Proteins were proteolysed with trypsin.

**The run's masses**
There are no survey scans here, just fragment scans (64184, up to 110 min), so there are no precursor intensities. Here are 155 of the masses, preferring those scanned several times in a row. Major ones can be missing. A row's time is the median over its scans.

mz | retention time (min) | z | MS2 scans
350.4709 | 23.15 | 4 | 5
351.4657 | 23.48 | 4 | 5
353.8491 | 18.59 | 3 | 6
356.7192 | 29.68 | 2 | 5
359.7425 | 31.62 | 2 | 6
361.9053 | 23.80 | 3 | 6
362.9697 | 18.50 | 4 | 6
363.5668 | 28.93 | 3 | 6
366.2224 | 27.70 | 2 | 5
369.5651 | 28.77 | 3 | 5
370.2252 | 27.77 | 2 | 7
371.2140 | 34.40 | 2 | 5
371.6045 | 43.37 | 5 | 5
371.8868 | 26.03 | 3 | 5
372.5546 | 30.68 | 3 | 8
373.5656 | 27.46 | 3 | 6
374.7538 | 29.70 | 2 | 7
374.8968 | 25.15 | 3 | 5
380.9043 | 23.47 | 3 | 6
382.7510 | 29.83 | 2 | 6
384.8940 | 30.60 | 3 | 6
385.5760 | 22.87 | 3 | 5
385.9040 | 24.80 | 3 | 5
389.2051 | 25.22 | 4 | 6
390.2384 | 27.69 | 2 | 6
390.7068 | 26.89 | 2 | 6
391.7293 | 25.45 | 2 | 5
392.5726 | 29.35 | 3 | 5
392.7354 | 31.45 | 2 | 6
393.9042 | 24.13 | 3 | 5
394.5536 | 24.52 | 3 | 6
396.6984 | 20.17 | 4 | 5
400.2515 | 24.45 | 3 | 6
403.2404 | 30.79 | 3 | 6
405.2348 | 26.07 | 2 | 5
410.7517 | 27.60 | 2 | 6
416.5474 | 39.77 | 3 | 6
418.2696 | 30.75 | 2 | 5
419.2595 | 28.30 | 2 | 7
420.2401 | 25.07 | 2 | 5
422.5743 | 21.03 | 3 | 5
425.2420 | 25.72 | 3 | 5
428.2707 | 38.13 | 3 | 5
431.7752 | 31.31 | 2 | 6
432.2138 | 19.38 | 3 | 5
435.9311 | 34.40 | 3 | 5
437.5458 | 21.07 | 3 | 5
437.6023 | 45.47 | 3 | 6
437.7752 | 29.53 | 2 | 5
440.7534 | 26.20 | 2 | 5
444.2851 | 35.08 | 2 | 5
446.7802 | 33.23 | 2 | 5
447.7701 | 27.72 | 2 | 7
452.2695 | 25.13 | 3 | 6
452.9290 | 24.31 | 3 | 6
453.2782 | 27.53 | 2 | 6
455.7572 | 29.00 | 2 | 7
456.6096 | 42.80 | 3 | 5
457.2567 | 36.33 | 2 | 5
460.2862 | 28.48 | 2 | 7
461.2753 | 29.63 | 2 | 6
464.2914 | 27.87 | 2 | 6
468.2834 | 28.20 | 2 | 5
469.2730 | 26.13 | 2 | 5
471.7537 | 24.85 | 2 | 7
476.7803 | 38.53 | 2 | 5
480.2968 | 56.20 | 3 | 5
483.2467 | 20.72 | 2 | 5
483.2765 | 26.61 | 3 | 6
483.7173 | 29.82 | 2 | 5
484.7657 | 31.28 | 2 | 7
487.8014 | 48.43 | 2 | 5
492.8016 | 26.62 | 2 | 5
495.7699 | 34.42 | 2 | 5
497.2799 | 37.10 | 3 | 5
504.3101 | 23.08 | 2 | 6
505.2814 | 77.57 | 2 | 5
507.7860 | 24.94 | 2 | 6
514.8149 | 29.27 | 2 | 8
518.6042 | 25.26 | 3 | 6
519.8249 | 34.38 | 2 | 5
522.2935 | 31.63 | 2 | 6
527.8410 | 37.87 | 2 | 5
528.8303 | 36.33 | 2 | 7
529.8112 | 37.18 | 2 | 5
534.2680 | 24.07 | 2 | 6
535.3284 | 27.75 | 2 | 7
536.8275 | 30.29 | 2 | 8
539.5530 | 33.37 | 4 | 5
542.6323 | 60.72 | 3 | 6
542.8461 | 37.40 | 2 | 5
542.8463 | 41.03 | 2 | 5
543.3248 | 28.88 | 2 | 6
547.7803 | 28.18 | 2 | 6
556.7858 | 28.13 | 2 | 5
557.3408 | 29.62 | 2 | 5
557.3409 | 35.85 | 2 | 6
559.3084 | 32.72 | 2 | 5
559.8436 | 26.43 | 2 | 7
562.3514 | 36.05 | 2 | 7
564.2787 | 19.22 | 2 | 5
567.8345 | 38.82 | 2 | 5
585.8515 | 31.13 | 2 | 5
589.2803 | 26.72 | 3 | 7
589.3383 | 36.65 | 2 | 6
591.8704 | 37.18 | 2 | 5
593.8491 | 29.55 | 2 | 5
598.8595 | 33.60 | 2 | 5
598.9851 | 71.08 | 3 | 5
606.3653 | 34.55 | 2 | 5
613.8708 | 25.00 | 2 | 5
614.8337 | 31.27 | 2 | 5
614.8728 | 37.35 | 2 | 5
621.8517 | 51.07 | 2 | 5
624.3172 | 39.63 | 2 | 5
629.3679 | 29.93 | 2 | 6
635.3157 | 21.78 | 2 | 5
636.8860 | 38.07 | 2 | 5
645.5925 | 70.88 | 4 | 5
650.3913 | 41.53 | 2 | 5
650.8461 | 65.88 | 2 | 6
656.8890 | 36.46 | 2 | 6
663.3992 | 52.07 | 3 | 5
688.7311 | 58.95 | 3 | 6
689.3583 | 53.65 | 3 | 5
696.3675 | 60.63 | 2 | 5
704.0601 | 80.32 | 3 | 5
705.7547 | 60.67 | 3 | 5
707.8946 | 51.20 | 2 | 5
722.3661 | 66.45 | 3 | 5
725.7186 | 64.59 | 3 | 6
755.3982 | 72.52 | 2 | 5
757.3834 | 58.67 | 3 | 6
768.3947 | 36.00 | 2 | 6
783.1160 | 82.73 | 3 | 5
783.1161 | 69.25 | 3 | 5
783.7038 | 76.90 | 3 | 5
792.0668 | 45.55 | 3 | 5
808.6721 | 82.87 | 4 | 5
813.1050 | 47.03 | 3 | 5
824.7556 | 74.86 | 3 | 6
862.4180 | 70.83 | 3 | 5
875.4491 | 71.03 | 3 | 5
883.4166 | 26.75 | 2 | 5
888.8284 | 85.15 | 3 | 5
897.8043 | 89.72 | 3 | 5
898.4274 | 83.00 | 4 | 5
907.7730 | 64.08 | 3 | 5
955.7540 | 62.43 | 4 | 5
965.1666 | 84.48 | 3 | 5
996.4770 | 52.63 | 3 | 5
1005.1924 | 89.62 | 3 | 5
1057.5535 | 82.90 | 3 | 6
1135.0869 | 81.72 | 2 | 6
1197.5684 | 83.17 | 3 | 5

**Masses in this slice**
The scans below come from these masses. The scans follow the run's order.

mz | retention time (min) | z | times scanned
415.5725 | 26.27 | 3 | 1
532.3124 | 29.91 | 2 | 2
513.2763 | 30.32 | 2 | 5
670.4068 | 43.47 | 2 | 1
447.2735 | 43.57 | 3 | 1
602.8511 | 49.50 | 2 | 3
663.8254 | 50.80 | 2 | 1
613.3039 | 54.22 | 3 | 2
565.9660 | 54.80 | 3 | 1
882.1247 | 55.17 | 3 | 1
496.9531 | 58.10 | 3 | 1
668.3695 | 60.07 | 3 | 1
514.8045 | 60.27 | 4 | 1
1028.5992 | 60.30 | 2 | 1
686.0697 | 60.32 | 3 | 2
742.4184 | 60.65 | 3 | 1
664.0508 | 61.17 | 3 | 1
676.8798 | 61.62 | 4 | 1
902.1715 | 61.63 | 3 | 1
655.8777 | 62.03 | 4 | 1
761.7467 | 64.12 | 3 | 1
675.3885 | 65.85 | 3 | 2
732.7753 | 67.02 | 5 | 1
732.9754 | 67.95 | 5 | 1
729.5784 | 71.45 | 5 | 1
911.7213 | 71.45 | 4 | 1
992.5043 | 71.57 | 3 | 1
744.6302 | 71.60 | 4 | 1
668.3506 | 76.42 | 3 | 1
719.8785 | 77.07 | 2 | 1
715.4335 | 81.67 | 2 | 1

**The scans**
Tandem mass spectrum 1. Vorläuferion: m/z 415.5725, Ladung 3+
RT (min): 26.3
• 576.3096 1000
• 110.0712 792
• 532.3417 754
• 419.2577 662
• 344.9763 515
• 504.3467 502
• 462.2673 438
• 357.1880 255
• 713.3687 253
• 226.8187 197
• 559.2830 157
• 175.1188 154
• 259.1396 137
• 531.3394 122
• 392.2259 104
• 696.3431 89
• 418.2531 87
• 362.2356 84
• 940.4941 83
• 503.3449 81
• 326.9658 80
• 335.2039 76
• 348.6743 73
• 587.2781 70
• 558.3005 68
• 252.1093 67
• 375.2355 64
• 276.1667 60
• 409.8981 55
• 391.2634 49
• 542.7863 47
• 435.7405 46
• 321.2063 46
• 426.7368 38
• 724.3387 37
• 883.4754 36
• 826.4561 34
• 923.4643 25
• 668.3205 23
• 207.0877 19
Proposed peptide: (tmtpro)-GGIHNSVTR, confident, 99%
Peaks accounted for: immonium H = 110.0712; y1 = 175.1188; internal-HN = 252.1093; y2-NH3 = 259.1396; y2 = 276.1667; b4²⁺ = 335.2039; y6-NH3²⁺ = 348.6743; y6²⁺ = 357.1880; b1 = 362.2356; y3 = 375.2355; a2 = 391.2634; b5²⁺ = 392.2259; parent-NH3³⁺ = 409.8981; b2 = 419.2577; b6-H2O²⁺ = 426.7368; b6²⁺ = 435.7405; y4 = 462.2673; a3 = 504.3467; b3 = 532.3417; y5-H2O = 558.3005; y5-NH3 = 559.2830; y5 = 576.3096; y6-NH3 = 696.3431; y6 = 713.3687; y7 = 826.4561; y8 = 883.4754

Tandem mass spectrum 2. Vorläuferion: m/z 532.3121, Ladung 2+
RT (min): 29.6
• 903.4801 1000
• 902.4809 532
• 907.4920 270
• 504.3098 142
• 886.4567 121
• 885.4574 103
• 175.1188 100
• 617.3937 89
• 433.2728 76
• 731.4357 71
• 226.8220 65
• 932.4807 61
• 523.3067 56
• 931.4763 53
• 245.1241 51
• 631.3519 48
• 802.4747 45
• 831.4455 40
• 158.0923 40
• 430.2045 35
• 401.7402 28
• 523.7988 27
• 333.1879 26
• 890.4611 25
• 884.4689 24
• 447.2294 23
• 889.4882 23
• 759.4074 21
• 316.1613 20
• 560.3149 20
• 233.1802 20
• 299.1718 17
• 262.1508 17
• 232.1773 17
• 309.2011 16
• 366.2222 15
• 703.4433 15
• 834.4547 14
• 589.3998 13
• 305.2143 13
Proposed peptide: (tmtpro)-QALNASR, confident, 99%
Peaks accounted for: y1-NH3 = 158.0923; y1 = 175.1188; y2-NH3 = 245.1241; y2 = 262.1508; internal-ALN = 299.1718; intact tag = 305.2143; y3-NH3 = 316.1613; y3 = 333.1879; y4-NH3 = 430.2045; b1 = 433.2728; y4 = 447.2294; b2 = 504.3098; parent-H2O²⁺ = 523.3067; parent-NH3²⁺ = 523.7988; y5 = 560.3149; a3 = 589.3998; b3 = 617.3937; y6 = 631.3519; a4 = 703.4433; b4 = 731.4357; b5 = 802.4747

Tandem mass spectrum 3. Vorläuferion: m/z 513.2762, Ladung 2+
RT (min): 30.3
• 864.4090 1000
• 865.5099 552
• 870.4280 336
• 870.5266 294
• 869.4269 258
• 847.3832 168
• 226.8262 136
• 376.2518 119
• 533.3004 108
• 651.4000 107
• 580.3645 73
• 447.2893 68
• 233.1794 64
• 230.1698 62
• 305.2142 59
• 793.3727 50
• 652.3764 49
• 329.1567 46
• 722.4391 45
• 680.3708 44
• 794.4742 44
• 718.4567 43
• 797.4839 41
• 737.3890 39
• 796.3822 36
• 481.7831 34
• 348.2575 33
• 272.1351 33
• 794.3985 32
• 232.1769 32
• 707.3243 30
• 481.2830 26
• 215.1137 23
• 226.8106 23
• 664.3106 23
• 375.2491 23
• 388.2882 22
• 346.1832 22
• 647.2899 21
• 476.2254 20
Proposed peptide: (tmtpro)-GGGGFGGGR, fairly confident, 90%
Peaks accounted for: y2-NH3 = 215.1137; y3-NH3 = 272.1351; intact tag = 305.2142; y4-NH3 = 329.1567; y4 = 346.1832; y5-NH3 = 476.2254; b4 = 533.3004; y8-NH3 = 647.2899; a5 = 652.3764; y8 = 664.3106; b5 = 680.3708; b6 = 737.3890; b7 = 794.3985

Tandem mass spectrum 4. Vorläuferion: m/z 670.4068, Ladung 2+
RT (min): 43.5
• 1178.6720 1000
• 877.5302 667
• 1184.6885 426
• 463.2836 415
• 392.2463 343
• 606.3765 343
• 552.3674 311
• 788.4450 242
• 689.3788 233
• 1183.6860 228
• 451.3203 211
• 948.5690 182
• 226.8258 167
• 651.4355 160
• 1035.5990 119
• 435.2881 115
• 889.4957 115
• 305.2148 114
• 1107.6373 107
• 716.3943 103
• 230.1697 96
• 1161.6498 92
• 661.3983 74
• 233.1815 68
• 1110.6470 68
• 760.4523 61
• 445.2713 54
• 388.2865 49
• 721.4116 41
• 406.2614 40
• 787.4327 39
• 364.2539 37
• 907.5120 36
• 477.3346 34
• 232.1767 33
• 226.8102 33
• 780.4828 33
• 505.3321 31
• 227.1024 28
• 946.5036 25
Proposed peptide: (tmtpro)-SAPEVTK(tmtpro), confident, 99%
Peaks accounted for: internal-PE = 227.1024; intact tag = 305.2148; a1 = 364.2539; b1 = 392.2463; a2 = 435.2881; b2-H2O = 445.2713; y1 = 451.3203; b2 = 463.2836; y2 = 552.3674; y3 = 651.4355; parent-H2O²⁺ = 661.3983; b4 = 689.3788; a5 = 760.4523; y4 = 780.4828; b5 = 788.4450; y5 = 877.5302; b6 = 889.4957; y6 = 948.5690

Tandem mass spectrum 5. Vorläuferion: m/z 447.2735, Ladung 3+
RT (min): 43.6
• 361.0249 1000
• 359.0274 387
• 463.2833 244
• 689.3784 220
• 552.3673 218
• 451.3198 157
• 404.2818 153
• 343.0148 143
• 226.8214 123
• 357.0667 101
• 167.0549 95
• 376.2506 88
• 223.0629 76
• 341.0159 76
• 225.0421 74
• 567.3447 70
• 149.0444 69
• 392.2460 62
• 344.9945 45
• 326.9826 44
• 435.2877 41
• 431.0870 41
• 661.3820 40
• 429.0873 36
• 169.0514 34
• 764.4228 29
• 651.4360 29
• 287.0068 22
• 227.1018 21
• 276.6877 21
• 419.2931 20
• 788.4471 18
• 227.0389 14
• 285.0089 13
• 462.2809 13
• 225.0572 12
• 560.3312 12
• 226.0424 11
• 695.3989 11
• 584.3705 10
The same neutral mass as scan 4, at another charge and at about the same time. The peaks in common include that scan's b1, b2, b4, b5, y1, y2 and y3.
Proposed peptide: (tmtpro)-SAPEVTK(tmtpro), confident, 99%
Peaks accounted for: y2²⁺ = 276.6877; b1 = 392.2460; a2 = 435.2877; y1 = 451.3198; b2 = 463.2833; y2 = 552.3673; b3 = 560.3312; y3 = 651.4360; a4 = 661.3820; b4 = 689.3784; b5 = 788.4471

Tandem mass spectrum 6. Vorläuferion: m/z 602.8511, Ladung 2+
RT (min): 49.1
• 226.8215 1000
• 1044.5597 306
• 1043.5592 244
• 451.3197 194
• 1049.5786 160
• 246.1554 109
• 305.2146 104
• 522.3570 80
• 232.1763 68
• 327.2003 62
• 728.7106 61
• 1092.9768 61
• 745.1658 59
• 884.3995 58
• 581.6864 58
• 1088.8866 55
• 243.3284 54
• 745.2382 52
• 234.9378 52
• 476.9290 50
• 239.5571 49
Proposed peptide: none found

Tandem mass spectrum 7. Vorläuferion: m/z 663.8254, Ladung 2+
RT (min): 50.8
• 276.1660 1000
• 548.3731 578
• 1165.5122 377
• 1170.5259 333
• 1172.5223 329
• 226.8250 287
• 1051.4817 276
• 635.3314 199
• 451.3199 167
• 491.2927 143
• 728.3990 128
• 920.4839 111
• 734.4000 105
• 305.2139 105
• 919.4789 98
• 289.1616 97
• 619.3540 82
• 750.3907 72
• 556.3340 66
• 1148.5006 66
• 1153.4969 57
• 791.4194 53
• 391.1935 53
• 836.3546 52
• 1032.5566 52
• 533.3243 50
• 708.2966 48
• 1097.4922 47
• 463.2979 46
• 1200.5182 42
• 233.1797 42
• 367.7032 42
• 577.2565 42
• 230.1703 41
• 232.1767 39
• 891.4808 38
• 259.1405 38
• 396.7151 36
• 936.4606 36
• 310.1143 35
Proposed peptide: (tmtpro)-WQMGEDTR, confident, 99%
Peaks accounted for: y2-NH3 = 259.1405; y2 = 276.1660; intact tag = 305.2139; y3 = 391.1935; a1 = 463.2979; b1 = 491.2927; y5 = 577.2565; b2 = 619.3540; y6 = 708.2966; b3 = 750.3907; y7 = 836.3546; b5 = 936.4606; b6 = 1051.4817

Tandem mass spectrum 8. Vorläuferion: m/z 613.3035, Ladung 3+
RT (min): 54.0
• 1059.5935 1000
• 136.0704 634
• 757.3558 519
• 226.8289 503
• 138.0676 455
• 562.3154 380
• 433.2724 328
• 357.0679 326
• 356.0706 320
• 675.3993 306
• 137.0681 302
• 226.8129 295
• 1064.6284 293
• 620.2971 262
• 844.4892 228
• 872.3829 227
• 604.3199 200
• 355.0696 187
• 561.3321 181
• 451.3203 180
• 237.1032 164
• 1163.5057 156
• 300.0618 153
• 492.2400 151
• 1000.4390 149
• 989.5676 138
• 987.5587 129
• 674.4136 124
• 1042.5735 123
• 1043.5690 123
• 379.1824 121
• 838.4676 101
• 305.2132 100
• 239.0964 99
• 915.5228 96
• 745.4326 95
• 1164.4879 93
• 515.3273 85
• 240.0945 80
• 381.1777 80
Proposed peptide: (tmtpro)-QQ(deam)LYQDHQWMR, fairly confident, 95%
Peaks accounted for: intact tag = 305.2132; y5²⁺ = 379.1824; b1 = 433.2724; y3 = 492.2400; b2 = 562.3154; y4 = 620.2971; b3 = 675.3993; y5 = 757.3558; b4 = 838.4676; y6 = 872.3829; y7 = 1000.4390; y8 = 1163.5057

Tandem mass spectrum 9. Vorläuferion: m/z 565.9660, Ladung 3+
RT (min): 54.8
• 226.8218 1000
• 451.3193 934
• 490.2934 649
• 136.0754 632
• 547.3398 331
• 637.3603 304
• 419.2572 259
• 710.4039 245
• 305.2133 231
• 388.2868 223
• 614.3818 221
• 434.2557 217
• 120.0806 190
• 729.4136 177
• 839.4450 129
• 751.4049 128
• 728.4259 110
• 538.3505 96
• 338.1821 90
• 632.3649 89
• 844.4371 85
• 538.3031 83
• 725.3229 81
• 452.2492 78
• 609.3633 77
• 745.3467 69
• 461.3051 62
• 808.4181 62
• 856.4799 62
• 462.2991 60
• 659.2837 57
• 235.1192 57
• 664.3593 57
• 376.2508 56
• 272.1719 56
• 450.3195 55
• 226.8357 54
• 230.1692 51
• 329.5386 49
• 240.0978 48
Proposed peptide: (tmtpro)-NAFNTDDYK(tmtpro), confident, 99%
Peaks accounted for: immonium F = 120.0806; immonium Y = 136.0754; intact tag = 305.2133; b1 = 419.2572; y1 = 451.3193; a2 = 462.2991; b2 = 490.2934; a3 = 609.3633; y2 = 614.3818; b3 = 637.3603; y3 = 729.4136; b4 = 751.4049; y4 = 844.4371

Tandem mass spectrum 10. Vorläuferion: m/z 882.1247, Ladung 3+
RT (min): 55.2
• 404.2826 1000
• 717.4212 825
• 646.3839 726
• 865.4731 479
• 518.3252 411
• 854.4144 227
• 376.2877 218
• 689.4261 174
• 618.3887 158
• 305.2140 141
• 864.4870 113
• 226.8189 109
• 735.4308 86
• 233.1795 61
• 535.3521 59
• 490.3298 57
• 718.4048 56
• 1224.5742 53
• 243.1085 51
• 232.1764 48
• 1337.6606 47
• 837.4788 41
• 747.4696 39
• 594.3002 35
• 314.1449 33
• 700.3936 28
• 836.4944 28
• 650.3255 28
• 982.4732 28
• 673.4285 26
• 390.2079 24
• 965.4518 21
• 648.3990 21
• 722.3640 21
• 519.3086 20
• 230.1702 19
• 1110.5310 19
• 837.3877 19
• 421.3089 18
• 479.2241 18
Proposed peptide: GK(tmtpro)GTVSTESGVLNQQPYGFNTR, fairly confident, 90%
Peaks accounted for: intact tag = 305.2140; y3 = 390.2079; b2 = 490.3298; y5 = 594.3002; b4 = 648.3990; b5 = 747.4696; y7-NH3 = 837.3877; y7 = 854.4144; y8-NH3 = 965.4518; y8 = 982.4732; y9 = 1110.5310; y10 = 1224.5742; y11 = 1337.6606

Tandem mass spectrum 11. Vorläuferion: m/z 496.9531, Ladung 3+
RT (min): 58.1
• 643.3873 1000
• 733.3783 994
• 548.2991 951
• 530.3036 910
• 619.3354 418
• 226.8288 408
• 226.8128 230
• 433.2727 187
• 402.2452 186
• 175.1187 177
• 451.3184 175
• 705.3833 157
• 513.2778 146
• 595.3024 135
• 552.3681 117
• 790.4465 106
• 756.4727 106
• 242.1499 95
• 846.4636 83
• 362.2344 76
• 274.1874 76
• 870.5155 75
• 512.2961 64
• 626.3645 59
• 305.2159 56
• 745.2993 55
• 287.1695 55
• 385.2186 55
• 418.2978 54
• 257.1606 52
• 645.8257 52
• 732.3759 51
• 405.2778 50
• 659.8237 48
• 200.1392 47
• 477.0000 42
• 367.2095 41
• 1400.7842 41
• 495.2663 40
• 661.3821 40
Proposed peptide: (tmtpro)-GADANILQQVR, confident, 99%
Peaks accounted for: y1 = 175.1187; internal-LQ = 242.1499; y2-NH3 = 257.1606; y2 = 274.1874; intact tag = 305.2159; b1 = 362.2344; y3-NH3 = 385.2186; y3 = 402.2452; a2 = 405.2778; b2 = 433.2727; y4-H2O = 512.2961; y4-NH3 = 513.2778; y4 = 530.3036; b3 = 548.2991; b4 = 619.3354; y5-NH3 = 626.3645; y5 = 643.3873; a5 = 705.3833; b5 = 733.3783; y6 = 756.4727; b6 = 846.4636; y7 = 870.5155

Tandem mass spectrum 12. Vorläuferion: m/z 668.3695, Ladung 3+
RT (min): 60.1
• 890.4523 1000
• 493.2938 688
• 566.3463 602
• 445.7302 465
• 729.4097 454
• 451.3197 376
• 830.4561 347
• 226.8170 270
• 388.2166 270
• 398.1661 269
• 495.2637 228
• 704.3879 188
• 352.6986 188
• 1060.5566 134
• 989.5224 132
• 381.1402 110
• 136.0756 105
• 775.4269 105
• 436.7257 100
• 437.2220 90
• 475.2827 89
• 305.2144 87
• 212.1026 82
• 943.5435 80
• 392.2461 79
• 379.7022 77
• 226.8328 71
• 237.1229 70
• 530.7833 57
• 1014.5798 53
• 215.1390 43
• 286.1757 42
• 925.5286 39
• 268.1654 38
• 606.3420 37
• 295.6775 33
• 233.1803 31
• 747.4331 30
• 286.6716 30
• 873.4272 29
Proposed peptide: (tmtpro)-STPNADVALTYDK(tmtpro), confident, 99%
Peaks accounted for: immonium Y = 136.0756; internal-PN = 212.1026; internal-LT = 215.1390; internal-ALT-H2O = 268.1654; internal-ALT = 286.1757; intact tag = 305.2144; b1 = 392.2461; internal-PNAD = 398.1661; y1 = 451.3197; b2-H2O = 475.2827; b2 = 493.2938; y2 = 566.3463; b4 = 704.3879; y3 = 729.4097; a5 = 747.4331; b5 = 775.4269; y4 = 830.4561; b6-NH3 = 873.4272; b6 = 890.4523; y5-H2O = 925.5286; y5 = 943.5435; b7 = 989.5224; y6 = 1014.5798; b8 = 1060.5566

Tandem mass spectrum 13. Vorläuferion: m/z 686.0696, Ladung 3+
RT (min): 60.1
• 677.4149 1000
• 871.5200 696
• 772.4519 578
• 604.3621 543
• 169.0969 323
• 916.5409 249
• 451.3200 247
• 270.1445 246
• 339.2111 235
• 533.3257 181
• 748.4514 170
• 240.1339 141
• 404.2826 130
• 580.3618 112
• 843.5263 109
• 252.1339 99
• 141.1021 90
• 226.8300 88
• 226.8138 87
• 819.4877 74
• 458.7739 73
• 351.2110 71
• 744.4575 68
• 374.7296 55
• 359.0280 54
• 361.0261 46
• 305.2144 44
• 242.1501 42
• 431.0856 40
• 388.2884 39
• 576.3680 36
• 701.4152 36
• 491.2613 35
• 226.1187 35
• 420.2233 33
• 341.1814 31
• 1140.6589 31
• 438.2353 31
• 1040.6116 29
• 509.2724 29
Proposed peptide: (tmtpro)-VEAPAVPATPAAPEK(tmtpro), confident, 99%
Peaks accounted for: internal-AP-CO = 141.1021; internal-AP = 169.0969; internal-APA = 240.1339; internal-PAT-H2O = 252.1339; internal-PAT = 270.1445; intact tag = 305.2144; y3²⁺ = 339.2111; internal-ATPA = 341.1814; y4²⁺ = 374.7296; b1 = 404.2826; internal-PATPA = 438.2353; y1 = 451.3200; y6²⁺ = 458.7739; internal-PATPAA = 509.2724; b2 = 533.3257; a3 = 576.3680; y2 = 580.3618; b3 = 604.3621; y3 = 677.4149; b4 = 701.4152; a5 = 744.4575; y4 = 748.4514; b5 = 772.4519; y5 = 819.4877; a6 = 843.5263; b6 = 871.5200; y6 = 916.5409; b9 = 1140.6589

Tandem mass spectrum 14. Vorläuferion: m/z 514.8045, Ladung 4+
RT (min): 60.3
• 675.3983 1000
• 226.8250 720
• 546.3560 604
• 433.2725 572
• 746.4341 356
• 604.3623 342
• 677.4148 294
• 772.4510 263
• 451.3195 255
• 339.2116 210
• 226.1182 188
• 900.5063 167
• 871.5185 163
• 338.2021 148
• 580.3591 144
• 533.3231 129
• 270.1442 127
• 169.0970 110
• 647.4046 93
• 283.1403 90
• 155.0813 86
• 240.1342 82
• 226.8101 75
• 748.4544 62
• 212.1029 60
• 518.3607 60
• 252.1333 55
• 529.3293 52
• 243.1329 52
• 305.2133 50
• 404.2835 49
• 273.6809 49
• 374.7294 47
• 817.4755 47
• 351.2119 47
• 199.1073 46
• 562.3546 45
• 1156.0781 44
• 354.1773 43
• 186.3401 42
Same neutral mass as scan 13, at another charge and at about the same time. Recurring here: that scan's b5, b6, y1, y2, y3, y3²⁺, y4 and y4²⁺.
Proposed peptide: (tmtpro)-VEAPAVPATPAAPEK(tmtpro), confident, 98%
Peaks accounted for: internal-APA = 240.1342; internal-PAT-H2O = 252.1333; internal-PAT = 270.1442; intact tag = 305.2133; y3²⁺ = 339.2116; y4²⁺ = 374.7294; b1 = 404.2835; y1 = 451.3195; b2 = 533.3231; y2-H2O = 562.3546; y2 = 580.3591; b3 = 604.3623; y3 = 677.4148; y4 = 748.4544; b5 = 772.4510; b6 = 871.5185

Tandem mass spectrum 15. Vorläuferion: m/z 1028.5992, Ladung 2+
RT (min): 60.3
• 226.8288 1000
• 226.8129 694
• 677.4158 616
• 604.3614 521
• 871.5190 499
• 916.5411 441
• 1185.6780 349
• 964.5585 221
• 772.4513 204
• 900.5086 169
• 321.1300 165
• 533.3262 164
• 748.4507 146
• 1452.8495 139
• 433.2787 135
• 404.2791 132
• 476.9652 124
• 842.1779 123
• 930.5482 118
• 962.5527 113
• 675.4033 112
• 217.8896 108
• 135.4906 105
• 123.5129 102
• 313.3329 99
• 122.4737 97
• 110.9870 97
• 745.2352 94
Same neutral mass as scan 13, at another charge and at about the same time. Recurring here: scan 13's b1, b2, b3, b5, b6, y3, y4 and y6.
Proposed peptide: (tmtpro)-VEAPAVPATPAAPEK(tmtpro), confident, 99%
Peaks accounted for: b1 = 404.2791; b2 = 533.3262; b3 = 604.3614; y3 = 677.4158; y4 = 748.4507; b5 = 772.4513; b6 = 871.5190; y6 = 916.5411; y9 = 1185.6780

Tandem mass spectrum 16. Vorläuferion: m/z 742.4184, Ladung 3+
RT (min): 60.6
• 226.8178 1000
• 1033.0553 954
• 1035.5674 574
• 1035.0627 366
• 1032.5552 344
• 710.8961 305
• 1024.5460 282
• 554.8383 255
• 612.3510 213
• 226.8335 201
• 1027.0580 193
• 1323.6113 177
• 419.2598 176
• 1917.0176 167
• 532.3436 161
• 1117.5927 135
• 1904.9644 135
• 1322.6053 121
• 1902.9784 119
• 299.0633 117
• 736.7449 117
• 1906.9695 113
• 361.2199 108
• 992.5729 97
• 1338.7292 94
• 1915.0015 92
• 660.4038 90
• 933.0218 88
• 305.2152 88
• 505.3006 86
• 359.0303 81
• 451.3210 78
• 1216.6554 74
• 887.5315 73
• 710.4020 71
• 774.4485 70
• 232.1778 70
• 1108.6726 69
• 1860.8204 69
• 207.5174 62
Proposed peptide: (tmtpro)-NLQNLDDVSK(tmtpro)EVSR, confident, 99%
Peaks accounted for: intact tag = 305.2152; y3 = 361.2199; b1 = 419.2598; y6²⁺ = 505.3006; b2 = 532.3436; y7²⁺ = 554.8383; y8²⁺ = 612.3510; b3 = 660.4038; parent-NH3³⁺ = 736.7449; b4 = 774.4485; b5 = 887.5315; b11²⁺ = 933.0218; y6-NH3 = 992.5729; y7 = 1108.6726; b7 = 1117.5927; b8 = 1216.6554; y9 = 1338.7292

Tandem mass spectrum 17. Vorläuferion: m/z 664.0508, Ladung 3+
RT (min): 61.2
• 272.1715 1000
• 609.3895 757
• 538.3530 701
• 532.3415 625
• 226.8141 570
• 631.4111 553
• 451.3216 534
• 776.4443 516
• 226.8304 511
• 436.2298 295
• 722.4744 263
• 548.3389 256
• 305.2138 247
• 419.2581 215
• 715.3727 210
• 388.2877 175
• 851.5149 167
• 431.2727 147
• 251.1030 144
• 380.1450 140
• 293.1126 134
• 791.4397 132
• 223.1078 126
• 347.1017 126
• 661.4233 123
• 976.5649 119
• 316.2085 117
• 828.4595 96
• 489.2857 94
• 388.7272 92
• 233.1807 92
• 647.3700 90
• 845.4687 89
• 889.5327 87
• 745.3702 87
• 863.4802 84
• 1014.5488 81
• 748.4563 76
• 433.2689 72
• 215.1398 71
Proposed peptide: LDK(tmtpro)DISYELASK(tmtpro), confident, 99%
Peaks accounted for: intact tag = 305.2138; internal-SYE = 380.1450; b4²⁺ = 388.7272; y1 = 451.3216; y2 = 538.3530; y3 = 609.3895; b3 = 661.4233; y4 = 722.4744; a4 = 748.4563; b4 = 776.4443; y5 = 851.5149; b5 = 889.5327; b6 = 976.5649

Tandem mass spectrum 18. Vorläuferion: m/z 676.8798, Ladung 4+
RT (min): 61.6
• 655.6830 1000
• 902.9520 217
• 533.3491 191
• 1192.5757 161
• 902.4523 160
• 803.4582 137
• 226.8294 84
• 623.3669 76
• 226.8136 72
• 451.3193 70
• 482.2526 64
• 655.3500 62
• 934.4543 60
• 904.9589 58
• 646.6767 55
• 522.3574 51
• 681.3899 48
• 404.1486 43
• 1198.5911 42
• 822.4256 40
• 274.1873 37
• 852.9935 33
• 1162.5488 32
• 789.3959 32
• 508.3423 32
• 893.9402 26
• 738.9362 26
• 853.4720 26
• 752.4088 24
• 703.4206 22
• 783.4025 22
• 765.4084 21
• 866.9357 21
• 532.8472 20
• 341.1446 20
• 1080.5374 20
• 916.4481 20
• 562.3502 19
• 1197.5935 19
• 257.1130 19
Proposed peptide: (tmtpro)-SQLK(tmtpro)PNEAEVFTEN(deam)GK(tmtpro), confident, 99%
Peaks accounted for: internal-PNE = 341.1446; y1 = 451.3193; y2 = 508.3423; b4²⁺ = 533.3491; y3 = 623.3669; b7²⁺ = 703.4206; b8²⁺ = 738.9362; y4 = 752.4088; b9²⁺ = 803.4582; b10²⁺ = 852.9935

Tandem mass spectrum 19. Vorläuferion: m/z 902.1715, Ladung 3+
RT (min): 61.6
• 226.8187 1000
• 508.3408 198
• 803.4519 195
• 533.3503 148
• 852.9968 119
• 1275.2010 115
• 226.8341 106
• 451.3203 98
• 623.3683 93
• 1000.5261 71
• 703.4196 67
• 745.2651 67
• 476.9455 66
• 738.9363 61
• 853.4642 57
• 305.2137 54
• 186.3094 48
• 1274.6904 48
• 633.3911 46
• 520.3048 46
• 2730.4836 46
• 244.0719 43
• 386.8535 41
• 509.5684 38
Same neutral mass as scan 18, at another charge and at about the same time. The peaks in common include that scan's b4²⁺, b7²⁺, b8²⁺, b9²⁺, b10²⁺, y1, y2 and y3.
Proposed peptide: (tmtpro)-SQLK(tmtpro)PNEAEVFTEN(deam)GK(tmtpro), confident, 99%
Peaks accounted for: intact tag = 305.2137; y1 = 451.3203; y2 = 508.3408; b2 = 520.3048; b4²⁺ = 533.3503; y3 = 623.3683; b3 = 633.3911; b7²⁺ = 703.4196; b8²⁺ = 738.9363; b9²⁺ = 803.4519; b10²⁺ = 852.9968; y5 = 853.4642; y6 = 1000.5261

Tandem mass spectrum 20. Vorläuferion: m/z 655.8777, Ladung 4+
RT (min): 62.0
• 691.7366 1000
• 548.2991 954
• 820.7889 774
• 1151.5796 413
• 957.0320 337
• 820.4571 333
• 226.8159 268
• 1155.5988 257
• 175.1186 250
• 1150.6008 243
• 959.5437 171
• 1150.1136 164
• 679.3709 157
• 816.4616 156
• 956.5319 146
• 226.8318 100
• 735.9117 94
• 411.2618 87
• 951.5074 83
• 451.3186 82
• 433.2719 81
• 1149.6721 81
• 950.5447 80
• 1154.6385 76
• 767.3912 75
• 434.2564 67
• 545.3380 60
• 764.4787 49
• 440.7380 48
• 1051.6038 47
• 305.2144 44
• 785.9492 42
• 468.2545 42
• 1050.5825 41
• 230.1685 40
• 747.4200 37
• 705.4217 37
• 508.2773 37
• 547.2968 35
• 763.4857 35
Proposed peptide: (tmtpro)-QDPVRDQTLIVTEVK(tmtpro)DR, confident, 99%
Peaks accounted for: y1 = 175.1186; intact tag = 305.2144; y4²⁺ = 411.2618; b1 = 433.2719; internal-DPVR = 468.2545; b6²⁺ = 508.2773; b2 = 548.2991; b9²⁺ = 679.3709; y15³⁺ = 691.7366; y3-NH3 = 705.4217; b10²⁺ = 735.9117; y6 = 1051.6038

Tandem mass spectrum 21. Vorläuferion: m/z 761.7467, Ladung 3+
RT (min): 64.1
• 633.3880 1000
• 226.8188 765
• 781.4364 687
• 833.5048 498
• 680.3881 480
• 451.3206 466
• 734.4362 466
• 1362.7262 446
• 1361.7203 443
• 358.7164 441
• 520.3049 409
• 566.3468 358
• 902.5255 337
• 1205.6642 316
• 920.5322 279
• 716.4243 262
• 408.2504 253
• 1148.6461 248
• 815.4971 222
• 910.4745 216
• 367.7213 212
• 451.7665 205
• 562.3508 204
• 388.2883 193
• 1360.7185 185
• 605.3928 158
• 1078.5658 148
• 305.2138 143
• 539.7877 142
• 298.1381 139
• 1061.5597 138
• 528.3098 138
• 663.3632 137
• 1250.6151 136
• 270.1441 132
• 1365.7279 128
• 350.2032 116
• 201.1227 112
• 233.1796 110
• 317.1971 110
Proposed peptide: (tmtpro)-TNITVSLDGPAETNDK(tmtpro), confident, 99%
Peaks accounted for: internal-TV = 201.1227; internal-PAE = 298.1381; intact tag = 305.2138; y1 = 451.3206; b2 = 520.3049; y7²⁺ = 539.7877; y2 = 566.3468; a3 = 605.3928; b3 = 633.3880; y3-NH3 = 663.3632; y3 = 680.3881; b4-H2O = 716.4243; b4 = 734.4362; y4 = 781.4364; b5-H2O = 815.4971; b5 = 833.5048; b6-H2O = 902.5255; y5 = 910.4745; b6 = 920.5322; y7 = 1078.5658; b8 = 1148.6461; b9 = 1205.6642; y9 = 1250.6151

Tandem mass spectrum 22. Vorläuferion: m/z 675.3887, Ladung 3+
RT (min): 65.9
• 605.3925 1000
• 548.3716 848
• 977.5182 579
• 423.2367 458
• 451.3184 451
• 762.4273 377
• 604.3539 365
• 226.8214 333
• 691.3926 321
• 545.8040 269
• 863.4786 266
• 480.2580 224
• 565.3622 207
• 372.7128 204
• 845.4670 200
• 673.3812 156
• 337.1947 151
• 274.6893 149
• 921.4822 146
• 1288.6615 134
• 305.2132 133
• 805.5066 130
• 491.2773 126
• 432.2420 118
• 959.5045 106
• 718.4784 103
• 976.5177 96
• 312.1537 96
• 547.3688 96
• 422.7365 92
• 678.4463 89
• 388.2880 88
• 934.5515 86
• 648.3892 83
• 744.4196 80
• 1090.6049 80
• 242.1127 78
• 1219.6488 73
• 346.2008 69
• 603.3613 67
Proposed peptide: (tmtpro)-GEISATNIESIGPK(tmtpro), confident, 99%
Peaks accounted for: y2²⁺ = 274.6893; intact tag = 305.2132; y1 = 451.3184; b2 = 491.2773; y2 = 548.3716; y3 = 605.3925; b4-H2O = 673.3812; b4 = 691.3926; y4 = 718.4784; b5-H2O = 744.4196; b5 = 762.4273; y5 = 805.5066; b6-H2O = 845.4670; b6 = 863.4786; y6 = 934.5515; b7-H2O = 959.5045; b7 = 977.5182; b8 = 1090.6049; b9 = 1219.6488; b10-H2O = 1288.6615

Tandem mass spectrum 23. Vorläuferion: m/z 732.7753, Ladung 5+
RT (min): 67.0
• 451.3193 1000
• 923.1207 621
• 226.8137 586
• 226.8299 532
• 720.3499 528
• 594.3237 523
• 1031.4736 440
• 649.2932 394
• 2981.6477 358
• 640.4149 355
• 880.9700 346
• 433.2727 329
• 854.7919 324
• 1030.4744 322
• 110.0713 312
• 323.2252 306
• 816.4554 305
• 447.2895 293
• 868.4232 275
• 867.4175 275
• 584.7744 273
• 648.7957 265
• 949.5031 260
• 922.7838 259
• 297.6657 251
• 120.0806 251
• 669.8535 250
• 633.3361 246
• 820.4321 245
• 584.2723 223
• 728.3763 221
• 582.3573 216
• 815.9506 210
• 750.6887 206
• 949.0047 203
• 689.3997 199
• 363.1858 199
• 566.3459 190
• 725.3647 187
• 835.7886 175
Proposed peptide: (tmtpro)-AAM(ox)MASSEGGMDIEEVAEHNPDAIK(tmtpro)K(tmtpro), tentative, 60%
Peaks accounted for: immonium H = 110.0713; b2 = 447.2895; y1 = 451.3193; b3 = 594.3237; y6²⁺ = 640.4149; b4 = 725.3647

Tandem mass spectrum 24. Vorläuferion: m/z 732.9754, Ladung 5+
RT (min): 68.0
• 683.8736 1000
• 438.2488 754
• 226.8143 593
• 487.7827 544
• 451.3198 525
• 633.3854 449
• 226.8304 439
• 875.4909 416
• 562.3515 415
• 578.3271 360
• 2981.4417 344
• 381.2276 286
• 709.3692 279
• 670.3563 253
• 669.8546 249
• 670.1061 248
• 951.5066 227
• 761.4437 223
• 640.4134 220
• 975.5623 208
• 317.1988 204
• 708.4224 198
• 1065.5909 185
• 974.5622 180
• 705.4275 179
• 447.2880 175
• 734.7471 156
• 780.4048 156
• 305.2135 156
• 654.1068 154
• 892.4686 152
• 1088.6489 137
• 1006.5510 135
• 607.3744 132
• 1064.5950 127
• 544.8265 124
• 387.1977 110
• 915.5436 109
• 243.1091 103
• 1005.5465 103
Proposed peptide: (tmtpro)-AAMMASSEGGM(ox)DIEEVAEHNPDAIK(tmtpro)K(tmtpro) via the M+1 peak, fairly confident, 90%
Peaks accounted for: intact tag = 305.2135; b2 = 447.2880; y1 = 451.3198; b3 = 578.3271; y6²⁺ = 640.4134; b4 = 709.3692; b5 = 780.4048; y11²⁺ = 915.5436

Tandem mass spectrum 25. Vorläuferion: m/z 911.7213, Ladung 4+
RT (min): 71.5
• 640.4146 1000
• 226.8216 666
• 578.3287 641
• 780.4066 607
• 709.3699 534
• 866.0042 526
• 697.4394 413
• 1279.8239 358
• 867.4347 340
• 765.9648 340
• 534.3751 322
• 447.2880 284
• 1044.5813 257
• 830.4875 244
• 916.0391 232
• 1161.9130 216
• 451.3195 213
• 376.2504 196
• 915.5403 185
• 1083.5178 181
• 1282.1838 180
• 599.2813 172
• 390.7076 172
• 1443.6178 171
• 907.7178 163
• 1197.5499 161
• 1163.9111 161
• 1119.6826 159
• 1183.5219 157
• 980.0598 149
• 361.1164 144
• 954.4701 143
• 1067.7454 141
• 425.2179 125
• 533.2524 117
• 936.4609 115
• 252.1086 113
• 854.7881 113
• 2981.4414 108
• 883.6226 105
Proposed peptide: (tmtpro)-AAMMASSEGGMDIEEVAEHNPDAIK(tmtpro)K(tmtpro), confident, 99%
Peaks accounted for: internal-HN = 252.1086; internal-GGMD = 361.1164; b1 = 376.2504; b2 = 447.2880; y1 = 451.3195; y4²⁺ = 534.3751; b3 = 578.3287; y6²⁺ = 640.4146; y7²⁺ = 697.4394; b4 = 709.3699; y8²⁺ = 765.9648; b5 = 780.4066; y9²⁺ = 830.4875; y10²⁺ = 866.0042; b6 = 867.4347; y2 = 883.6226; y11²⁺ = 915.5403; y11²⁺ 13C = 916.0391; b7-H2O = 936.4609; b7 = 954.4701; y12²⁺ = 980.0598; y13²⁺ = 1044.5813; y4 = 1067.7454; b8 = 1083.5178; b10 = 1197.5499; y6 = 1279.8239; b12 = 1443.6178

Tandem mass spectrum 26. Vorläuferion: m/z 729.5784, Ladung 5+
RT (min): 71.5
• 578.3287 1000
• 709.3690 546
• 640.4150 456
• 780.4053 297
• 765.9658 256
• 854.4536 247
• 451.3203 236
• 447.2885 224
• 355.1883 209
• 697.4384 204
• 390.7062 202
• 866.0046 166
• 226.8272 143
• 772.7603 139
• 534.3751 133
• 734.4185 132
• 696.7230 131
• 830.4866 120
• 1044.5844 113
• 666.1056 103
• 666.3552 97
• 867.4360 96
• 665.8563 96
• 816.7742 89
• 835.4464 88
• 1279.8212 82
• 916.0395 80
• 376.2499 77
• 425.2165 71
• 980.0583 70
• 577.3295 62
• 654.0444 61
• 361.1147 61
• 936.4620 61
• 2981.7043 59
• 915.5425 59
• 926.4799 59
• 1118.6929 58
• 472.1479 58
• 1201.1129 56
Same neutral mass as scan 25, at another charge and at about the same time. Recurring here: scan 25's y6²⁺, y7²⁺, y8²⁺, y9²⁺, y10²⁺, y11²⁺, y12²⁺ and y13²⁺.
Proposed peptide: (tmtpro)-AAMMASSEGGMDIEEVAEHNPDAIK(tmtpro)K(tmtpro), confident, 99%
Peaks accounted for: internal-GGMD = 361.1147; b1 = 376.2499; b2 = 447.2885; y1 = 451.3203; y4²⁺ = 534.3751; b3 = 578.3287; y6²⁺ = 640.4150; y13³⁺ = 696.7230; y7²⁺ = 697.4384; b4 = 709.3690; y14³⁺ = 734.4185; y8²⁺ = 765.9658; y15³⁺ = 772.7603; b5 = 780.4053; y9²⁺ = 830.4866; y17³⁺ = 835.4464; y18³⁺ = 854.4536; y10²⁺ = 866.0046; b6 = 867.4360; y11²⁺ = 915.5425; y11²⁺ 13C = 916.0395; y20³⁺ = 926.4799; b7-H2O = 936.4620; y12²⁺ = 980.0583; y13²⁺ = 1044.5844; y6 = 1279.8212

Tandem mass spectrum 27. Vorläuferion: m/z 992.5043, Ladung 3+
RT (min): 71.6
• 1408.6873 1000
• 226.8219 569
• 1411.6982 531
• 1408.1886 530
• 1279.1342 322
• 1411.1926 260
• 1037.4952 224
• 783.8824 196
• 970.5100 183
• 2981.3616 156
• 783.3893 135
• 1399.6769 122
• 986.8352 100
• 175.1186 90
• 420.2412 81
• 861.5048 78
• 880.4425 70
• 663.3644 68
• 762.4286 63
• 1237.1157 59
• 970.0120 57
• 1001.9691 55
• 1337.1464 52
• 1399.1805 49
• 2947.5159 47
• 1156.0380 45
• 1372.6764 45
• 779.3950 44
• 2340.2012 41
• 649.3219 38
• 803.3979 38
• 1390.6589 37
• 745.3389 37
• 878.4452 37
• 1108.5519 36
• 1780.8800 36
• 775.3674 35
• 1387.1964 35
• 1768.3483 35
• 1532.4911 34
Proposed peptide: (tmtpro)-DGSVVVLGYTDRIGSDAYNQGLSER, fairly confident, 90%
Peaks accounted for: y1 = 175.1186; b1 = 420.2412; b4 = 663.3644; b5 = 762.4286; y14²⁺ = 783.3893; y7 = 803.3979; b6 = 861.5048; b16²⁺ = 970.0120; parent-NH3³⁺ = 986.8352; y9 = 1037.4952

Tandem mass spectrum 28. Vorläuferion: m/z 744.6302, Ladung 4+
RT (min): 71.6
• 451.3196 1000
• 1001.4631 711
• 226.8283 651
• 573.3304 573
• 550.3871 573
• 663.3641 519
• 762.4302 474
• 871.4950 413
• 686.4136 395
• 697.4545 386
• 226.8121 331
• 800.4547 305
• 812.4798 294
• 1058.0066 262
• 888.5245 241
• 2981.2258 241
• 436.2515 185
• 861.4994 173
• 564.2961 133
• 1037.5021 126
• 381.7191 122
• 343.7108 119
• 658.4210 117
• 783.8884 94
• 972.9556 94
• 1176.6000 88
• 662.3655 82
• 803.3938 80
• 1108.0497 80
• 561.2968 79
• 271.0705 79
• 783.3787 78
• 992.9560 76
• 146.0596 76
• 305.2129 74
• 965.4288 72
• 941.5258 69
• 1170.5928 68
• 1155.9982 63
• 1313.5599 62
The same neutral mass as scan 27, at another charge and at about the same time. Shared peaks include that scan's b4, b5, b6, y7, y9 and y14²⁺.
Proposed peptide: (tmtpro)-DGSVVVLGYTDRIGSDAYNQGLSER, fairly confident, 90%
Peaks accounted for: intact tag = 305.2129; y5 = 561.2968; b3 = 564.2961; b4 = 663.3641; b5 = 762.4302; y14²⁺ = 783.3787; y7 = 803.3938; b6 = 861.4994; y17²⁺ = 972.9556; y18-NH3²⁺ = 992.9560; y18²⁺ = 1001.4631; y9 = 1037.5021; y19²⁺ = 1058.0066

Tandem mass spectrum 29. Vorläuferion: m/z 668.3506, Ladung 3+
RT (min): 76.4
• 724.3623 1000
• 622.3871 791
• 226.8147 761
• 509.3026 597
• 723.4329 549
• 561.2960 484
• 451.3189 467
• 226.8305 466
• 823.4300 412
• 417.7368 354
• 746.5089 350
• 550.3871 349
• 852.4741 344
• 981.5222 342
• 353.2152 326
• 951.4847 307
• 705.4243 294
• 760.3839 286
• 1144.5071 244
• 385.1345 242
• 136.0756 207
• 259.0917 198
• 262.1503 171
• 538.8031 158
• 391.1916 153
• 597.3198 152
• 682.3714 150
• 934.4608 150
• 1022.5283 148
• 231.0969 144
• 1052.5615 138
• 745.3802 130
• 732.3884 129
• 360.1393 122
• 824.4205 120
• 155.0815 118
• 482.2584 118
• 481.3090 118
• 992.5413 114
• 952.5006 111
Proposed peptide: (tmtpro)-GFLTEEAQVYGIESR, confident, 99%
Peaks accounted for: immonium Y = 136.0756; internal-TE = 231.0969; internal-EE = 259.0917; y2 = 262.1503; internal-TEE = 360.1393; y3 = 391.1916; a2 = 481.3090; b2 = 509.3026; y5 = 561.2960; b3 = 622.3871; b4-H2O = 705.4243; b4 = 723.4329; y6 = 724.3623; y7 = 823.4300; b5 = 852.4741; y8-NH3 = 934.4608; y8 = 951.4847; b6 = 981.5222; y9 = 1022.5283; b7 = 1052.5615

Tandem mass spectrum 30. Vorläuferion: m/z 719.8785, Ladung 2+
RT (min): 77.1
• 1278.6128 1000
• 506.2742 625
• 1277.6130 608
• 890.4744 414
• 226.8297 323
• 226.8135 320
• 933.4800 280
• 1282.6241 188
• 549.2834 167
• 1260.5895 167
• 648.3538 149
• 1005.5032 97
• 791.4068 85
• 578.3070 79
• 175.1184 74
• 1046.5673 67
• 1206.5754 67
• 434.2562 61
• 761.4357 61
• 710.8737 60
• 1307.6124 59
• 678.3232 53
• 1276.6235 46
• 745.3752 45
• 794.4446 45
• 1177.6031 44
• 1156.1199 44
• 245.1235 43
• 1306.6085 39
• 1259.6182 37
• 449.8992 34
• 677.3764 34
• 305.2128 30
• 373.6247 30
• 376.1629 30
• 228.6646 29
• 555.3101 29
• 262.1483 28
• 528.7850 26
Proposed peptide: (tmtpro)-Q(deam)DVLGDLMSR, confident, 99%
Peaks accounted for: y1 = 175.1184; y2-NH3 = 245.1235; y2 = 262.1483; intact tag = 305.2128; y3-NH3 = 376.1629; b1 = 434.2562; y4 = 506.2742; b2 = 549.2834; b3 = 648.3538; y6 = 678.3232; parent-H2O²⁺ = 710.8737; b4 = 761.4357; y7 = 791.4068; y8 = 890.4744; b6 = 933.4800; y9 = 1005.5032; b7 = 1046.5673; b8 = 1177.6031

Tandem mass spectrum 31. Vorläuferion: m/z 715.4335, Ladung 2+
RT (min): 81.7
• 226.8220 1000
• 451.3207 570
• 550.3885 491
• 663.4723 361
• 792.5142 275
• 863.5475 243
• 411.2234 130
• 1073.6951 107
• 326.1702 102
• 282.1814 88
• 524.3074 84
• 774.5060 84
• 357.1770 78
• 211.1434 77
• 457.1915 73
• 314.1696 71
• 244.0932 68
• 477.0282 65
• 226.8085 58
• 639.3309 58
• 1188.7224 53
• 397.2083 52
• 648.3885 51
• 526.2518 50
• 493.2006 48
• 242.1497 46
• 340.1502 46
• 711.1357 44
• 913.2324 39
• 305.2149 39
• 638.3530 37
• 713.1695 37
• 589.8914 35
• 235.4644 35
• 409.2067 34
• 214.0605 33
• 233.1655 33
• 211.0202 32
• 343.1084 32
Proposed peptide: LQDPLAELVK(tmtpro), confident, 99%
Peaks accounted for: internal-PL = 211.1434; b2 = 242.1497; internal-QD = 244.0932; internal-PLA = 282.1814; intact tag = 305.2149; internal-LAE = 314.1696; internal-DPL = 326.1702; b3-NH3 = 340.1502; b3 = 357.1770; internal-DPLA = 397.2083; internal-PLAE = 411.2234; y1 = 451.3207; internal-PLAEL = 524.3074; y2 = 550.3885; b6 = 638.3530; y3 = 663.4723; y4-H2O = 774.5060; y4 = 792.5142; y5 = 863.5475; y7 = 1073.6951; y8 = 1188.7224

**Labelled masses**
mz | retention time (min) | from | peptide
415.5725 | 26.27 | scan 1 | (tmtpro)-GGIHNSVTR
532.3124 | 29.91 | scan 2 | (tmtpro)-QALNASR
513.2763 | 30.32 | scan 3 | (tmtpro)-GGGGFGGGR
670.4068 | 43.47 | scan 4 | (tmtpro)-SAPEVTK(tmtpro)
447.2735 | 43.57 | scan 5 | (tmtpro)-SAPEVTK(tmtpro)
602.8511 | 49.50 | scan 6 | unlabelled
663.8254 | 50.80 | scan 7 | (tmtpro)-WQMGEDTR
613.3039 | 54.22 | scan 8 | (tmtpro)-QQ(deam)LYQDHQWMR
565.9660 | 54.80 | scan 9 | (tmtpro)-NAFNTDDYK(tmtpro)
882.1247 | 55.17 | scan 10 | GK(tmtpro)GTVSTESGVLNQQPYGFNTR
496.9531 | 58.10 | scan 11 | (tmtpro)-GADANILQQVR
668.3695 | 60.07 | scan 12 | (tmtpro)-STPNADVALTYDK(tmtpro)
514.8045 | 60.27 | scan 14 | (tmtpro)-VEAPAVPATPAAPEK(tmtpro)
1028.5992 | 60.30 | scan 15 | (tmtpro)-VEAPAVPATPAAPEK(tmtpro)
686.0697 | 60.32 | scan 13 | (tmtpro)-VEAPAVPATPAAPEK(tmtpro)
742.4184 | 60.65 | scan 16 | (tmtpro)-NLQNLDDVSK(tmtpro)EVSR
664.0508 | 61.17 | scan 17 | LDK(tmtpro)DISYELASK(tmtpro)
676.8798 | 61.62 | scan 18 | (tmtpro)-SQLK(tmtpro)PNEAEVFTEN(deam)GK(tmtpro)
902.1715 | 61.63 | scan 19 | (tmtpro)-SQLK(tmtpro)PNEAEVFTEN(deam)GK(tmtpro)
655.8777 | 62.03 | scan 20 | (tmtpro)-QDPVRDQTLIVTEVK(tmtpro)DR
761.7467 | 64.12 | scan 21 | (tmtpro)-TNITVSLDGPAETNDK(tmtpro)
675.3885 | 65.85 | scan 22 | (tmtpro)-GEISATNIESIGPK(tmtpro)
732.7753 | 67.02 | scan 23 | (tmtpro)-AAM(ox)MASSEGGMDIEEVAEHNPDAIK(tmtpro)K(tmtpro) (uncertain)
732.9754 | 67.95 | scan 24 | (tmtpro)-AAMMASSEGGM(ox)DIEEVAEHNPDAIK(tmtpro)K(tmtpro) via the M+1 peak
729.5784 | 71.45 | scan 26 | (tmtpro)-AAMMASSEGGMDIEEVAEHNPDAIK(tmtpro)K(tmtpro)
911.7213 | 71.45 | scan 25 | (tmtpro)-AAMMASSEGGMDIEEVAEHNPDAIK(tmtpro)K(tmtpro)
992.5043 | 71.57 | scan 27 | (tmtpro)-DGSVVVLGYTDRIGSDAYNQGLSER
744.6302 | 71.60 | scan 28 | (tmtpro)-DGSVVVLGYTDRIGSDAYNQGLSER
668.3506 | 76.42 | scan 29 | (tmtpro)-GFLTEEAQVYGIESR
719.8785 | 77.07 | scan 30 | (tmtpro)-Q(deam)DVLGDLMSR
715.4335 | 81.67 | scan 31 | LQDPLAELVK(tmtpro)